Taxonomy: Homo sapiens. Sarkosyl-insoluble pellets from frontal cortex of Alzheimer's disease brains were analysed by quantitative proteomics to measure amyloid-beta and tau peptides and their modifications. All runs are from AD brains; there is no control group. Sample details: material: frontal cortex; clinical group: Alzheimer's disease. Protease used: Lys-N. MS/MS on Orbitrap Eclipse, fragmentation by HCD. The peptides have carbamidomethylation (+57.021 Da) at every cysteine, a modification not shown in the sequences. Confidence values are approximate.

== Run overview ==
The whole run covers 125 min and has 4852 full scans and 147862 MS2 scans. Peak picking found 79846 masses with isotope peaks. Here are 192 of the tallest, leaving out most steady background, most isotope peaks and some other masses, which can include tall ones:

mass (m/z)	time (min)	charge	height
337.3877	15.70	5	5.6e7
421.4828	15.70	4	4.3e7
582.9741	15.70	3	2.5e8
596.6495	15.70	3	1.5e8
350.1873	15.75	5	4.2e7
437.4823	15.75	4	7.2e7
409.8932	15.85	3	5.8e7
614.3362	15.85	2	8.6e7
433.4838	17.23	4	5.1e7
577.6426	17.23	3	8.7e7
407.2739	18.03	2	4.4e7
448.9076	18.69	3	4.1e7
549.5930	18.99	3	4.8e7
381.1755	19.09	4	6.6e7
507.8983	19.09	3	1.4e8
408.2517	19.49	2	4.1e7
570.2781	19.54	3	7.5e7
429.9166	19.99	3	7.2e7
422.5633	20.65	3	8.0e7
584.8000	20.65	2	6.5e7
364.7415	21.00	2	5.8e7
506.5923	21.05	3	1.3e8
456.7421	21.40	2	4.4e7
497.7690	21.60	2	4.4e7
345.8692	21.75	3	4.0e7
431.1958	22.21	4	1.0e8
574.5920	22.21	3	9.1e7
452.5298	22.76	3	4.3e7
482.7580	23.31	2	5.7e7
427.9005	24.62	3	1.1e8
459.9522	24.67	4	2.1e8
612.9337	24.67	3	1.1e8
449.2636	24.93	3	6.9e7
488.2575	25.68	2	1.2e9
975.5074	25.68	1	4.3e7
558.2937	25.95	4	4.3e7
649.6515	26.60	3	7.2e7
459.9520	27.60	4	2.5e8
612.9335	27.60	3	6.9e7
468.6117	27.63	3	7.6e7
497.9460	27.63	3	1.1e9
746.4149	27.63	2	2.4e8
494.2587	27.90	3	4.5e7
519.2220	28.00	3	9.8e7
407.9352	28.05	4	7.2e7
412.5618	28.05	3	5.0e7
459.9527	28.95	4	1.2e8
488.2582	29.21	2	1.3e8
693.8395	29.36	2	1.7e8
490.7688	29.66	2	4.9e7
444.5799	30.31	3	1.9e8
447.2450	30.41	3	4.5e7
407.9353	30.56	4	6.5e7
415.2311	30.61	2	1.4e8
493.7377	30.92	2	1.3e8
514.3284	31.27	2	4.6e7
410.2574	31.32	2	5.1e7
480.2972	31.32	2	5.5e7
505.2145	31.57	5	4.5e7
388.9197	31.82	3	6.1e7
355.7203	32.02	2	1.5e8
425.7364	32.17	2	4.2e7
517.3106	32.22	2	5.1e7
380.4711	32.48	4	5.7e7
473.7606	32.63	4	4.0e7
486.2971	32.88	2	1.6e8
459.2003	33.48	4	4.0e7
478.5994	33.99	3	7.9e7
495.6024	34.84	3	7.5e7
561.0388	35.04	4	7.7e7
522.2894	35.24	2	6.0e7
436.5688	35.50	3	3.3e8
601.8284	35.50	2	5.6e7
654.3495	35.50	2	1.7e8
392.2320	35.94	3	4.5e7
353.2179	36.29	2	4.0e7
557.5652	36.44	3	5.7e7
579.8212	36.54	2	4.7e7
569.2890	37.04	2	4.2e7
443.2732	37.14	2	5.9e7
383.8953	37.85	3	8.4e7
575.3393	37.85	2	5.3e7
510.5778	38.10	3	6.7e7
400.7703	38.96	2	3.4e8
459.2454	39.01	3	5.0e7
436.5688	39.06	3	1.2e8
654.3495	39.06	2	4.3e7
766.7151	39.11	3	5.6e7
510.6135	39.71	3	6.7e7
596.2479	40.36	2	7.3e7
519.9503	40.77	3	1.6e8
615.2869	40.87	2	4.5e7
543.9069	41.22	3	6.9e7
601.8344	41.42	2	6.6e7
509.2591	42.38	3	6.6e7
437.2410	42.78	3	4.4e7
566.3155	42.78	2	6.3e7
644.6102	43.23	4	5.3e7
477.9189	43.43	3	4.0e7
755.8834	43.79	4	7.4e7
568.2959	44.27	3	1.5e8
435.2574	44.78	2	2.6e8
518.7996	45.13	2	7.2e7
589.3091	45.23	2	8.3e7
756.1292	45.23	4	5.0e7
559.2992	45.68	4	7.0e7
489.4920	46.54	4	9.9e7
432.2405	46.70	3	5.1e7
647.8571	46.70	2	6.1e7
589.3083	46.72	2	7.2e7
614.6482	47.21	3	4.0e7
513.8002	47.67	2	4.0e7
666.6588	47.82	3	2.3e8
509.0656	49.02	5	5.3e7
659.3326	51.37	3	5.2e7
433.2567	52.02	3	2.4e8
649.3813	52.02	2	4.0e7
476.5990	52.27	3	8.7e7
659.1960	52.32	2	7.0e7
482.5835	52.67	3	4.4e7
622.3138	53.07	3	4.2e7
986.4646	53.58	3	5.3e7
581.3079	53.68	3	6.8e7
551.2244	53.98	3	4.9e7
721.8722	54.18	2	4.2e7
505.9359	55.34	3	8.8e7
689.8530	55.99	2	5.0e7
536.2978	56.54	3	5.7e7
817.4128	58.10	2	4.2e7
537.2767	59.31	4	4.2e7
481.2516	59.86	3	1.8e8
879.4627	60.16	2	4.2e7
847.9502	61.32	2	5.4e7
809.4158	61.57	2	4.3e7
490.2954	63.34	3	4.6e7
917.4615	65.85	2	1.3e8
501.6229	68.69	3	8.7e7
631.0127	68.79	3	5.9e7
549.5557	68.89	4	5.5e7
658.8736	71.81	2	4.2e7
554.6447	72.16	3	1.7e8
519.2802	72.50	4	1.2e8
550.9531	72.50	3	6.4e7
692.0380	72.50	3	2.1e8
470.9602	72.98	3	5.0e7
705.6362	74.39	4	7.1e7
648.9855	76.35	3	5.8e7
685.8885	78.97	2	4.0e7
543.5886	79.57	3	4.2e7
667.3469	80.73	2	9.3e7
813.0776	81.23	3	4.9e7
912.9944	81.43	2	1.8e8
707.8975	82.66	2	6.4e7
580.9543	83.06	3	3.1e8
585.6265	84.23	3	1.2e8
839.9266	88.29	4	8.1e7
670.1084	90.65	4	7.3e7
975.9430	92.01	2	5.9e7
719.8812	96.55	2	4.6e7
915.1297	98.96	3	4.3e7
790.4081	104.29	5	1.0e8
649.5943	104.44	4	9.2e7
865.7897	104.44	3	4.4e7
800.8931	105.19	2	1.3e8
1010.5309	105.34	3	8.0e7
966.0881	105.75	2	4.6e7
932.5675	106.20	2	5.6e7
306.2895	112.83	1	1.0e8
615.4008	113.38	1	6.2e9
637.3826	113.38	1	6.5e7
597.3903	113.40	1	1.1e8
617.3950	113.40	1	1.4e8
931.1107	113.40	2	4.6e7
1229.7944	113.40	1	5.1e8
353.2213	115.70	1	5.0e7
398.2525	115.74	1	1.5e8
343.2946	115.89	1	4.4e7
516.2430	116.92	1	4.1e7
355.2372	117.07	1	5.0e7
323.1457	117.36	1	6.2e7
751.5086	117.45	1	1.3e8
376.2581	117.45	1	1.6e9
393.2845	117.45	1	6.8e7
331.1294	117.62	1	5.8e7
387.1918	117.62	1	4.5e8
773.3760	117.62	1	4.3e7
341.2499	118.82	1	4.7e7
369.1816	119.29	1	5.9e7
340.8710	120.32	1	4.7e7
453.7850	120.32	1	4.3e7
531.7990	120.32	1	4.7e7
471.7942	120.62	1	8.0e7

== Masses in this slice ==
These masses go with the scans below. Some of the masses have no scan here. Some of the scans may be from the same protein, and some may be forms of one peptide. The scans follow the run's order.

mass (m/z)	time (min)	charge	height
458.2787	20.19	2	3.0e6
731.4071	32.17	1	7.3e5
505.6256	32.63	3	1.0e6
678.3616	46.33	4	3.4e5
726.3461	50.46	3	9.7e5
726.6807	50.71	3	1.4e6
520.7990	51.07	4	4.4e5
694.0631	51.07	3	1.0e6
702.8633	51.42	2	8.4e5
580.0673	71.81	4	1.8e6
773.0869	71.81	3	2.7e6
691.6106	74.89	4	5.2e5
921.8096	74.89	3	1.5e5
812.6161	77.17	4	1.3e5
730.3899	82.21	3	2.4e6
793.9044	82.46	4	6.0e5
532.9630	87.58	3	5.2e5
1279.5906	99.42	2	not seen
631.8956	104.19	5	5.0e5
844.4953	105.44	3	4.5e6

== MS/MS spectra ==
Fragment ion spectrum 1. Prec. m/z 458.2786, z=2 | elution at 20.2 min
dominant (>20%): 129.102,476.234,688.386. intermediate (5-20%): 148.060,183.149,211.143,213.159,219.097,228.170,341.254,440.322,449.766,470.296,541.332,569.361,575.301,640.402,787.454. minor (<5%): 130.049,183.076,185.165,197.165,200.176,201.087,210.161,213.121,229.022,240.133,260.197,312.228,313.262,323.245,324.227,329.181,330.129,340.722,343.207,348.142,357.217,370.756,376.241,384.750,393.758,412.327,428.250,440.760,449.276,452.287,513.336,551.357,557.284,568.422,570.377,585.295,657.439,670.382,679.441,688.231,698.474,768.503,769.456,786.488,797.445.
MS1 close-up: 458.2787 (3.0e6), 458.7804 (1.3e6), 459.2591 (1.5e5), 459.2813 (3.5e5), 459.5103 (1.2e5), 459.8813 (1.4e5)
Peptide candidates:
* KVLVKEAE - confident, 99%
Source protein: Reticulon-4 (RTN4, Q9NQC3)
Identified fragments:
y1	148.060
y2	219.097
y3	348.142
y4	476.234
y5	575.301
y6	688.386
y7	787.454
b2	228.170
b3	341.254
b4	440.322
b5	568.422
b7	768.503
b7^2	384.750
y1-H2O	130.049
y2-H2O	201.087
y3-H2O	330.129
y6-H2O	670.382
b2-H2O	210.161
b2-NH3	211.143
b3-H2O	323.245
b3-NH3	324.227
b6-NH3^2	340.722
b7-NH3^2	376.241
a2	200.176
a3	313.262
a4	412.327
precursor-H2O^2	449.276
precursor-NH3^2	449.766
VL-CO internal	185.165
VL internal	213.159
VLV internal	312.228
KEA internal	329.181
VKEA internal	428.250
LVKE internal	470.296

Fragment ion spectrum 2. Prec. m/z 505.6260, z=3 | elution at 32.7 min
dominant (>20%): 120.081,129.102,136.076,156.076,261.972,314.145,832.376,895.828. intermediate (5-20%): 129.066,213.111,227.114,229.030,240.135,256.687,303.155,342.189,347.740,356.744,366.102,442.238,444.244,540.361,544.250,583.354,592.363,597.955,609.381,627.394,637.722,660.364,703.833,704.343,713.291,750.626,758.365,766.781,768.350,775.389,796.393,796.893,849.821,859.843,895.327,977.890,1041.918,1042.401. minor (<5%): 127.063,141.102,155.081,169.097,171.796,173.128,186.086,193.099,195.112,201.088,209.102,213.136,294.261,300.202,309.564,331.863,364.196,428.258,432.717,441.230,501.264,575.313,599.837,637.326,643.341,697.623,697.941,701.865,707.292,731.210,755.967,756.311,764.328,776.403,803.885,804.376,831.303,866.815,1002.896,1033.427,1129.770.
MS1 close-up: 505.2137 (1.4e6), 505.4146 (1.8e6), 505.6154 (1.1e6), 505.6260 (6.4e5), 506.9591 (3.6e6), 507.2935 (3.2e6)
Peptide candidates:
* KRALASIDSKLNQA - fairly confident, 90%
Source protein: Vinculin (VCL, P18206)
Identified fragments:
y6	660.364
y7	775.389
b5	540.361
b6	627.394
b8^2	428.258
b11^2	592.363
y2-NH3	201.088
y3-H2O	314.145
y6-NH3	643.341
y7-NH3	758.365
b6-H2O	609.381
b11-H2O^2	583.354

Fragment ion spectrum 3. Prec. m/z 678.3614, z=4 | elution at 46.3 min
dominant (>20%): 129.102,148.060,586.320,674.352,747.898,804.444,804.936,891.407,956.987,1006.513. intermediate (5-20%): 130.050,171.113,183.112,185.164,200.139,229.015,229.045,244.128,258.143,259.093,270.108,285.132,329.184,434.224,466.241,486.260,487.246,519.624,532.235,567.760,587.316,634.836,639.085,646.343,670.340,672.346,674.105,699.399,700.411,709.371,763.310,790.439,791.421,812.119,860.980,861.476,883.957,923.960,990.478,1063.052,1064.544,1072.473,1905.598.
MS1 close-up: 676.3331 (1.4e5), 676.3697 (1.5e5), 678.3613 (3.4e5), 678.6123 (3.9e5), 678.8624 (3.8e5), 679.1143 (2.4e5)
Peptide candidates:
* KAESAVIVANPREEIIVKNKDEEE - confident, 99%
Source protein: Reticulon-4 (RTN4, Q9NQC3)
Identified fragments:
y1	148.060
y6	763.310
y7	891.407
y8	990.478
y16^2	956.987
y17^2	1006.513
y18^2	1063.052
b2	200.139
b3	329.184
b5	487.246
b5^2	244.128
b6	586.320
b7	699.399
b14^2	747.898
b15^2	804.444
b16^2	860.980
b22^3	812.119
y1-H2O	130.050
y2-H2O	259.093
b2-NH3	183.112
precursor-NH3^4	674.105
AV internal	171.113
SAV internal	258.143
precursor-NH3^4 iso1	674.352
b16^2 iso1	861.476

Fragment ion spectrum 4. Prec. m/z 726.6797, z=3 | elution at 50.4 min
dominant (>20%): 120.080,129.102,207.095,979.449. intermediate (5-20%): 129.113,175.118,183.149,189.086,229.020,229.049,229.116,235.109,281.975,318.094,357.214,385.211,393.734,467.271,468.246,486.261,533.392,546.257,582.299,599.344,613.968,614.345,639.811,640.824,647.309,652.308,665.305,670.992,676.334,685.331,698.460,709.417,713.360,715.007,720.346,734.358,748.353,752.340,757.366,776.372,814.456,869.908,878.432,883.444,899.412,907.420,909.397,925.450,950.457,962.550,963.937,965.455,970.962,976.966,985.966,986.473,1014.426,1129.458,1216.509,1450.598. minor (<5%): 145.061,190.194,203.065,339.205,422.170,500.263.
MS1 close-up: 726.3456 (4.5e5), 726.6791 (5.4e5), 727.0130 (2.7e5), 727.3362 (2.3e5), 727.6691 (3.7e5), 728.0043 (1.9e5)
Peptide candidates:
* KVEEKISFSDDFSKN[+0.9840]GSATS selected as M+1 - fairly confident, 90%
Source protein: Reticulon-4 (RTN4, Q9NQC3)
Identified fragments:
y2	207.095
y7	665.305
y8	752.340
y9	899.412
y10	1014.426
y11	1129.458
y12	1216.509
y14	1450.598
b3	357.214
b4	486.261
b5	614.345
b7	814.456
b10^2	582.299
b11^2	639.811
b12^2	713.360
b15^2	878.432
b17^2	950.457
b18^2	985.966
y2-H2O	189.086
y7-H2O	647.309
b3-H2O	339.205
b4-H2O	468.246
b6-H2O	709.417
b13-NH3^2	748.353
b15-NH3^2	869.908
b18-H2O^2	976.966
precursor-H2O^3	720.346
GS internal	145.061
SD internal	203.065
VE internal	229.116
SF internal	235.109
SDD internal	318.094
immonium F	120.080
b18^2 iso1	986.473

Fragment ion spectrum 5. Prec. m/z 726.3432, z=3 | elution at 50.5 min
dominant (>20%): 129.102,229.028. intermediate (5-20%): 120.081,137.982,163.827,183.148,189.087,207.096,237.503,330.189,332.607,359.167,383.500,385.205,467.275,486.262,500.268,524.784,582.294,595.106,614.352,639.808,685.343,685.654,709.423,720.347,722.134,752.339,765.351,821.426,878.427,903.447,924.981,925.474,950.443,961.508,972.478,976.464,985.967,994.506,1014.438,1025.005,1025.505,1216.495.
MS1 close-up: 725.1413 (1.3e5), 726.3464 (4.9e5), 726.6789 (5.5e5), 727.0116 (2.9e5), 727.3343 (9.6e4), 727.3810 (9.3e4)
Peptide candidates:
* KVEEKISFSDDFSKN[+0.9840]GSATS - fairly confident, 95%
Source protein: Reticulon-4 (RTN4, Q9NQC3)
Identified fragments:
y2	207.096
y8	752.339
y10	1014.438
y12	1216.495
b4	486.262
b5	614.352
b9^2	524.784
b10^2	582.294
b11^2	639.808
b15^2	878.427
b17^2	950.443
b18^2	985.967
y2-H2O	189.087
b6-H2O	709.423
precursor-H2O^3	720.347
EEKI internal	500.268
immonium F	120.081

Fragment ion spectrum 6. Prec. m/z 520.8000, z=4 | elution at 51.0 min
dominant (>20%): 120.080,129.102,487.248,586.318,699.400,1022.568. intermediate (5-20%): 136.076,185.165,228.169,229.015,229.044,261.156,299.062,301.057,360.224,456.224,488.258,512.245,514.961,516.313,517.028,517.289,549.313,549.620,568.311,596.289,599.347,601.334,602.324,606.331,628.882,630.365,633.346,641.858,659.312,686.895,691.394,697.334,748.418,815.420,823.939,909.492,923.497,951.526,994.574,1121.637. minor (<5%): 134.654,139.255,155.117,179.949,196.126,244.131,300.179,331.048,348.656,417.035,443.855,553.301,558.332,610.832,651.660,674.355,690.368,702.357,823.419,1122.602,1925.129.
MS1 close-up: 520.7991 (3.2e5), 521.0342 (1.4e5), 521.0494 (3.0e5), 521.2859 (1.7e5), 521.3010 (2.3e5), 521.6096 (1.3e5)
Relative to scan 3, the neutral mass is about 630.25 Da lighter. Recurring here: scan 3's b5, b5^2, b6 and b7. Moved by the same mass, divided by the ion's charge: scan 3's y7 to 261.156 (y2 here), y8 to 360.224 (y3 here), y16^2 to 641.858 (y11^2 here), y17^2 to 691.394 (y12^2 here).
Peptide candidates:
* KAESAVIVANPREEIIVKN - fairly confident, 90%
Source protein: Reticulon-4 (RTN4, Q9NQC3)
Identified fragments:
y2	261.156
y3	360.224
y9^2	549.313
y10^2	606.331
y11^2	641.858
y12^2	691.394
b5	487.248
b5^2	244.131
b6	586.318
b7	699.400
y11-NH3^2	633.346
b6-H2O	568.311
PREE internal	512.245

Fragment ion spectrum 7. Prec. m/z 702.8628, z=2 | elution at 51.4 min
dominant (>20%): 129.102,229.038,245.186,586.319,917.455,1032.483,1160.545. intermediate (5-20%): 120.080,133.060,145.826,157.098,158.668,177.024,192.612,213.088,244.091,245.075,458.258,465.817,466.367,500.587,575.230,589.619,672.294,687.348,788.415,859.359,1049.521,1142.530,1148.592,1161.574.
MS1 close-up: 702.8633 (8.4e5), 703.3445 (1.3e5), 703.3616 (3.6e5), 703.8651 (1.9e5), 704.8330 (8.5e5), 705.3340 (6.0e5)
Peptide candidates:
* KETVQTTEDQIL - confident, 99%
Source protein: Vinculin (VCL, P18206)
Identified fragments:
y2	245.186
b4	458.258
b5	586.319
b7	788.415
b8	917.455
b9	1032.483
b10	1160.545
b10-H2O	1142.530
DQ internal	244.091
ED internal	245.075

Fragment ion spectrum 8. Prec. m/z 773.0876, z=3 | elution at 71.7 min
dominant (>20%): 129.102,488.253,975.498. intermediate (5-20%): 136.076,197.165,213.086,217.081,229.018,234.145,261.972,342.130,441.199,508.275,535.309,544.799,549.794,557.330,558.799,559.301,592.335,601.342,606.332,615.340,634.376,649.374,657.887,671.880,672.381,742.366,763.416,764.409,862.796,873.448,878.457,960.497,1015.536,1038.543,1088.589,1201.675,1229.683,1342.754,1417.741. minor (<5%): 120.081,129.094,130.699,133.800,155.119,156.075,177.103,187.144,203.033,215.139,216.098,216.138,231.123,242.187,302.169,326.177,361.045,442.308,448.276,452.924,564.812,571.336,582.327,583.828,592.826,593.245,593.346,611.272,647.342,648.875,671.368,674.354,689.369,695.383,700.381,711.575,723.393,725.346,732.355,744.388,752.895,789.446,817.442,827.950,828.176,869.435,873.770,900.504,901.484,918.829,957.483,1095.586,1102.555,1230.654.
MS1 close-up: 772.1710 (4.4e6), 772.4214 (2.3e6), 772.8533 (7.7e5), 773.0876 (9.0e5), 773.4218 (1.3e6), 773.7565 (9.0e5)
Peptide candidates:
* KLSLDNTKDTLLPDEVSTLSK - confident, 99%
Source protein: Reticulon-4 (RTN4, Q9NQC3)
Identified fragments:
y2	234.145
y4	448.276
y5	535.309
y6	634.376
y7	763.416
y8	878.457
y9	975.498
y9^2	488.253
y10	1088.589
y10^2	544.799
y11	1201.675
y11^2	601.342
y13	1417.741
y19^2	1038.543
b2	242.187
b4	442.308
b5	557.330
b6	671.368
b8	900.504
b9	1015.536
b9^2	508.275
b10^2	558.799
b11	1229.683
b11^2	615.340
b12	1342.754
b12^2	671.880
y1-H2O	129.102
y2-H2O	216.138
y9-H2O	957.483
y11-H2O^2	592.335
y11-NH3^2	592.826
y13-H2O^2	700.381
y14-H2O^2	764.409
b10-H2O^2	549.794
b11-H2O^2	606.332
TL-CO internal	187.144
PD internal	213.086
TL internal	215.139
NT internal	216.098
DT internal	217.081
STL internal	302.169
PDE internal	342.130
PDEV internal	441.199
b10^2 iso1	559.301
b12^2 iso1	672.381

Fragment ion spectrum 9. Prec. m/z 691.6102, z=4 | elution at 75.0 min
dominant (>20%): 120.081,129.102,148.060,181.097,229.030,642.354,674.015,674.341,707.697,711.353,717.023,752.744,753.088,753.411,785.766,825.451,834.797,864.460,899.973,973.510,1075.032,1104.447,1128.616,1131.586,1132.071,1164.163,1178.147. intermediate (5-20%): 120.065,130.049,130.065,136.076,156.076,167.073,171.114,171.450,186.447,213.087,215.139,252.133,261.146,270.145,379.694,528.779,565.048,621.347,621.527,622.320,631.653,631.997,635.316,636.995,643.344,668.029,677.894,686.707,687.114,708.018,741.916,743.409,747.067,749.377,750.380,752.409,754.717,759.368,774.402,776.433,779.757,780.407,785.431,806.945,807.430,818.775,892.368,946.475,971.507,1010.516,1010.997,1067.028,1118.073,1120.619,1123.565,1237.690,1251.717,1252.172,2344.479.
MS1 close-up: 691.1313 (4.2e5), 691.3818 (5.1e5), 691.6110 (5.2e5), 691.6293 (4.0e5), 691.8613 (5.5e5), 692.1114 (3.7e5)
Peptide candidates:
* KDEEEKLVSNNILHNQQELPTALT - fairly confident, 90%
Source protein: Reticulon-4 (RTN4, Q9NQC3)
Identified fragments:
y1	120.065
b8	971.507
b16^2	946.475
b17^2	1010.516
b17^3	674.015
b18^2	1075.032
b18^3	717.023
b19^2	1131.586
b19^3	754.717
y2-H2O	215.139
y12-NH3^2	674.341
precursor-H2O^4	687.114

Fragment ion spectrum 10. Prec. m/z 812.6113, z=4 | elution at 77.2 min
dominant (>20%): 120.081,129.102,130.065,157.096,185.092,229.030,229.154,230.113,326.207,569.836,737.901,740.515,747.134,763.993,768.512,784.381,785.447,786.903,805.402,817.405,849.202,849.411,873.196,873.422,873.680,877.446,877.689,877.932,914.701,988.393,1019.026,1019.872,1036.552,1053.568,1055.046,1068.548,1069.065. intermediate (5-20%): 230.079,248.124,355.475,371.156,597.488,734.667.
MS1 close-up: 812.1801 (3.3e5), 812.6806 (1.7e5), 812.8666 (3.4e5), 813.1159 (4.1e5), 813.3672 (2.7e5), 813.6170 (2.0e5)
Peptide candidates: no confident match

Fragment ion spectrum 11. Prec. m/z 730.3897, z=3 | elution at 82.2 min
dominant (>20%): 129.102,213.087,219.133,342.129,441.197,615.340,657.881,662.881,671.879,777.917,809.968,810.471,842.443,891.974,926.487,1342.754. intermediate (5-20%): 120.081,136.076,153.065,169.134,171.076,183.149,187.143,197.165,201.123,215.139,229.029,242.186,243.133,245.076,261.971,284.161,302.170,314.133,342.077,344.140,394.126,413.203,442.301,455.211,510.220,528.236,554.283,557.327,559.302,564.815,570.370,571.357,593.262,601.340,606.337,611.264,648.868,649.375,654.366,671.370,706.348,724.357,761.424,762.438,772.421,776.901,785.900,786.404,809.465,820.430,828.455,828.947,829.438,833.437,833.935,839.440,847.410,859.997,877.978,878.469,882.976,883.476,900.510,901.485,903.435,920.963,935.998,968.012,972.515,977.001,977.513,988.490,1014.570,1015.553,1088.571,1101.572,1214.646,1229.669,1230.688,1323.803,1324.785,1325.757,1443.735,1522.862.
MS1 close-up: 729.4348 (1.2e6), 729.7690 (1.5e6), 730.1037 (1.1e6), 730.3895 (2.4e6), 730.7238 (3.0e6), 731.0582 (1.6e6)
Against scan 8, this peptide measures about 128.09 Da lighter. The peaks in common include scan 8's b4, b5, b6, b8, b11, b11^2, b12 and b12^2. Shifted by that mass: scan 8's y9 to 847.410 (y8 here).
Peptide candidates:
* KLSLDNTKDTLLPDEVSTLS - confident, 99%
Source protein: Reticulon-4 (RTN4, Q9NQC3)
Identified fragments:
y2	219.133
y8	847.410
b2	242.186
b4	442.301
b5	557.327
b6	671.370
b7	772.421
b8	900.510
b11	1229.669
b11^2	615.340
b12	1342.754
b12^2	671.879
b14^2	777.917
b15^2	842.443
b16^2	891.974
y2-H2O	201.123
y3-H2O	302.170
b11-H2O^2	606.337
b12-H2O^2	662.881
b15-H2O^2	833.437
b15-NH3^2	833.935
b16-H2O^2	882.976
b17-H2O^2	926.487
b18-H2O^2	977.001
PDE internal	342.129
PDEV internal	441.197
LPDE internal	455.211
b16-H2O^2 iso1	883.476

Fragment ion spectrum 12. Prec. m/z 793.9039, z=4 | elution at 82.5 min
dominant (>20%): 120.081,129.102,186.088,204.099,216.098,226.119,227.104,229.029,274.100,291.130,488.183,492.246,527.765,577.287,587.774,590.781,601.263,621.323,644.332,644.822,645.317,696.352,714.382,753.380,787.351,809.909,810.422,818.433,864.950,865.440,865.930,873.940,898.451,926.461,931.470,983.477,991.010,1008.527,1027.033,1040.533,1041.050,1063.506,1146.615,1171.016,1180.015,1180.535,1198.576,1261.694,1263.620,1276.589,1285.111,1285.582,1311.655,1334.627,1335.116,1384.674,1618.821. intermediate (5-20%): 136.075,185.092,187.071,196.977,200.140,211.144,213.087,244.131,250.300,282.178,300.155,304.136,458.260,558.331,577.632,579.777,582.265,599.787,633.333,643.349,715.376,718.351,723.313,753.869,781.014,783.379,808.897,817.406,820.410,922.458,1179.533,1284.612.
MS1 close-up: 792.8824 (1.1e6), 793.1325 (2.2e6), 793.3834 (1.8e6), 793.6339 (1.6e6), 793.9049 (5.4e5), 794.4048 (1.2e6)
Peptide candidates:
* KSEIANAPDGAGSLPCTELPHDLSLKNIQP - fairly confident, 90%
Source protein: Reticulon-4 (RTN4, Q9NQC3)
Identified fragments:
y2	244.131
y11	1261.694
y16^2	931.470
y16^3	621.323
y23^3	820.410
b4	458.260
b6	643.349
b7	714.382
b9	926.461
b10	983.477
b10^2	492.246
b11^2	527.765
b13	1198.576
b13^2	599.787
b14	1311.655
y2-H2O	226.119
y2-NH3	227.104
y10-H2O	1146.615
y15-H2O^2	873.940
y16-H2O^2	922.458
b13-H2O^2	590.781
b15-NH3^2	696.352
GAG internal	186.088
AGS internal	216.098
PCTE internal	488.183
PCTEL internal	601.263

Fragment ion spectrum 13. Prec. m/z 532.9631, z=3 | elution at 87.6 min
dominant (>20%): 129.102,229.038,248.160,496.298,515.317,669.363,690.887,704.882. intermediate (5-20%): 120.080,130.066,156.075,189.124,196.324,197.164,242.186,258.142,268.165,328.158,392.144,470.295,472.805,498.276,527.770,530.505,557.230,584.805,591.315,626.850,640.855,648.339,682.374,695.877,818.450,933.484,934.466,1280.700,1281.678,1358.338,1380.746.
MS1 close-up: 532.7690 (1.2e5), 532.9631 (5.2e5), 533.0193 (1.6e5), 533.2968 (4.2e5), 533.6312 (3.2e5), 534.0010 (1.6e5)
Peptide candidates:
* KSFLDSGYRILGAVA - fairly confident, 90%
Source protein: Vinculin (VCL, P18206)
Identified fragments:
y2	189.124
b5	591.315
b9^2	527.770
b11	1280.700
b11^2	640.855
b12^2	669.363
b13^2	704.882
y13-H2O^2	682.374
b13-H2O^2	695.877
immonium F	120.080

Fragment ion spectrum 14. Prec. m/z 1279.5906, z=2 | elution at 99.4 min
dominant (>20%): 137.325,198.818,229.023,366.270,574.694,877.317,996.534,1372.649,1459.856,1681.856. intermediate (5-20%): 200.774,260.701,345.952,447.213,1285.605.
Peptide candidates:
* [+42.0106]-M[+15.9949]EDLDQSPLVSSSDSPPRPQPAF - tentative, 60%
Source protein: Reticulon-4 (RTN4, Q9NQC3), if the peptide is right
Identified fragments:
y9	996.534
y12	1285.605
y13	1372.649
y16	1681.856
b7	877.317

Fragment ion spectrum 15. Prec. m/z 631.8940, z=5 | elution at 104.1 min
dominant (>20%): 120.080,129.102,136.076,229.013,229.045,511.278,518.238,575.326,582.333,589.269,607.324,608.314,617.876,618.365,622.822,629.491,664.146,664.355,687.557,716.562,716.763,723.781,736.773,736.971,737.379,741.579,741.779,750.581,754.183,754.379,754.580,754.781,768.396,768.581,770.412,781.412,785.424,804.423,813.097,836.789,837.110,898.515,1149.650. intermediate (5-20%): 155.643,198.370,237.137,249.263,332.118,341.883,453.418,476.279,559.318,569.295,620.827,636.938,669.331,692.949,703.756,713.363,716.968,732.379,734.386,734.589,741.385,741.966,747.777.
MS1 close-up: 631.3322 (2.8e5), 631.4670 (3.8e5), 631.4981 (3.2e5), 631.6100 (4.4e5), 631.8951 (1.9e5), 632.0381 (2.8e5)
Peptide candidates: unassigned

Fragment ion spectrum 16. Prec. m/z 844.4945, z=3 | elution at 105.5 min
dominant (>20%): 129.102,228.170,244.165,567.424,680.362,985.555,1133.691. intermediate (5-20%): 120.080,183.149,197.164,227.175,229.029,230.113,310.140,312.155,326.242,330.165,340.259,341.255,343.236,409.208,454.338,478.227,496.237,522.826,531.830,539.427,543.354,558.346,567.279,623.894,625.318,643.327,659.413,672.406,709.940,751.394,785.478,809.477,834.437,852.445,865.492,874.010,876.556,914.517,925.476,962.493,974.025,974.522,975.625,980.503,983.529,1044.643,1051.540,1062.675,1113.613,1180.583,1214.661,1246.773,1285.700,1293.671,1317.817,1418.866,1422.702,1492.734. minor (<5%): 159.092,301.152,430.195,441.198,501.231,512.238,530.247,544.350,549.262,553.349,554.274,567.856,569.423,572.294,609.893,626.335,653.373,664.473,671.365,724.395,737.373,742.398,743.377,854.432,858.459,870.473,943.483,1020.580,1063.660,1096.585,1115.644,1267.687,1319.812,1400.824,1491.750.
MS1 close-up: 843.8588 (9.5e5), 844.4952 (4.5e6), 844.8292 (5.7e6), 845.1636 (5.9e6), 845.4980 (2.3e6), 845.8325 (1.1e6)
Peptide candidates:
* KVLLLPPDVSALATQAEIESIVKP - confident, 99%
Source protein: Reticulon-4 (RTN4, Q9NQC3)
Identified fragments:
y2	244.165
y3	343.236
y5	543.354
y6	672.406
y7	785.478
y8	914.517
y9	985.555
y10	1113.613
y11	1214.661
y12	1285.700
b2	228.170
b3	341.255
b4	454.338
b5	567.424
b6	664.473
b8	876.556
b9	975.625
b10	1062.675
b10^2	531.830
b11	1133.691
b12	1246.773
b12^2	623.894
b13	1317.817
b13^2	659.413
b14	1418.866
b14^2	709.940
b16^2	809.477
b17^2	874.010
y10-NH3	1096.585
y12-H2O	1267.687
y19-H2O^2	974.025
y19-NH3^2	974.522
b10-H2O	1044.643
b10-H2O^2	522.826
b11-H2O^2	558.346
b17-NH3^2	865.492
a5	539.427
LL internal	227.175
TQ internal	230.113
ATQ internal	301.152
PPD internal	310.140
PDV internal	312.155
VLL internal	326.242
IES internal	330.165
LLL internal	340.259
PPDV internal	409.208
TQAE internal	430.195
PPDVS internal	496.237
PPDVSA internal	567.279

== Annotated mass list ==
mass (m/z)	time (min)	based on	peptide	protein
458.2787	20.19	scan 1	KVLVKEAE	RTN4
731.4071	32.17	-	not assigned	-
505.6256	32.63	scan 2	KRALASIDSKLNQA	VCL
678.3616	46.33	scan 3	KAESAVIVANPREEIIVKNKDEEE	RTN4
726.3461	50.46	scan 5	KVEEKISFSDDFSKN[+0.9840]GSATS	RTN4
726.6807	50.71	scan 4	KVEEKISFSDDFSKN[+0.9840]GSATS selected as M+1	RTN4
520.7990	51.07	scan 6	KAESAVIVANPREEIIVKN	RTN4
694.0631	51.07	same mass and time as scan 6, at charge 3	KAESAVIVANPREEIIVKN	RTN4
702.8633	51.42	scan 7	KETVQTTEDQIL	VCL
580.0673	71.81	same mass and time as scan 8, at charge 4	KLSLDNTKDTLLPDEVSTLSK	RTN4
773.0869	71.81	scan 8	KLSLDNTKDTLLPDEVSTLSK	RTN4
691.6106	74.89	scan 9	KDEEEKLVSNNILHNQQELPTALT	RTN4
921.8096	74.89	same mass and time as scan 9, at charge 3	KDEEEKLVSNNILHNQQELPTALT	RTN4
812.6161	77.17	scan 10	not assigned	-
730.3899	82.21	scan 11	KLSLDNTKDTLLPDEVSTLS	RTN4
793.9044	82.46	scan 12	KSEIANAPDGAGSLPCTELPHDLSLKNIQP	RTN4
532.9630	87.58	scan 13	KSFLDSGYRILGAVA	VCL
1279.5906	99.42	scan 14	[+42.0106]-M[+15.9949]EDLDQSPLVSSSDSPPRPQPAF (uncertain)	RTN4, if the peptide is right
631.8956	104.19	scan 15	not assigned	-
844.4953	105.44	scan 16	KVLLLPPDVSALATQAEIESIVKP	RTN4

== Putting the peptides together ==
- Scans 1, 3, 4, 5, 6, 8, 9, 11, 12 and 16: 9 peptides of Reticulon-4 (RTN4, Q9NQC3). These scans cover residues 309-351, 804-824 and 897-978 of its 1192 residues. Scan 14 may belong here too.
- Scans 2, 7 and 13: 3 peptides of Vinculin (VCL, P18206). These scans cover residues 59-70, 267-280 and 815-829 of its 1134 residues.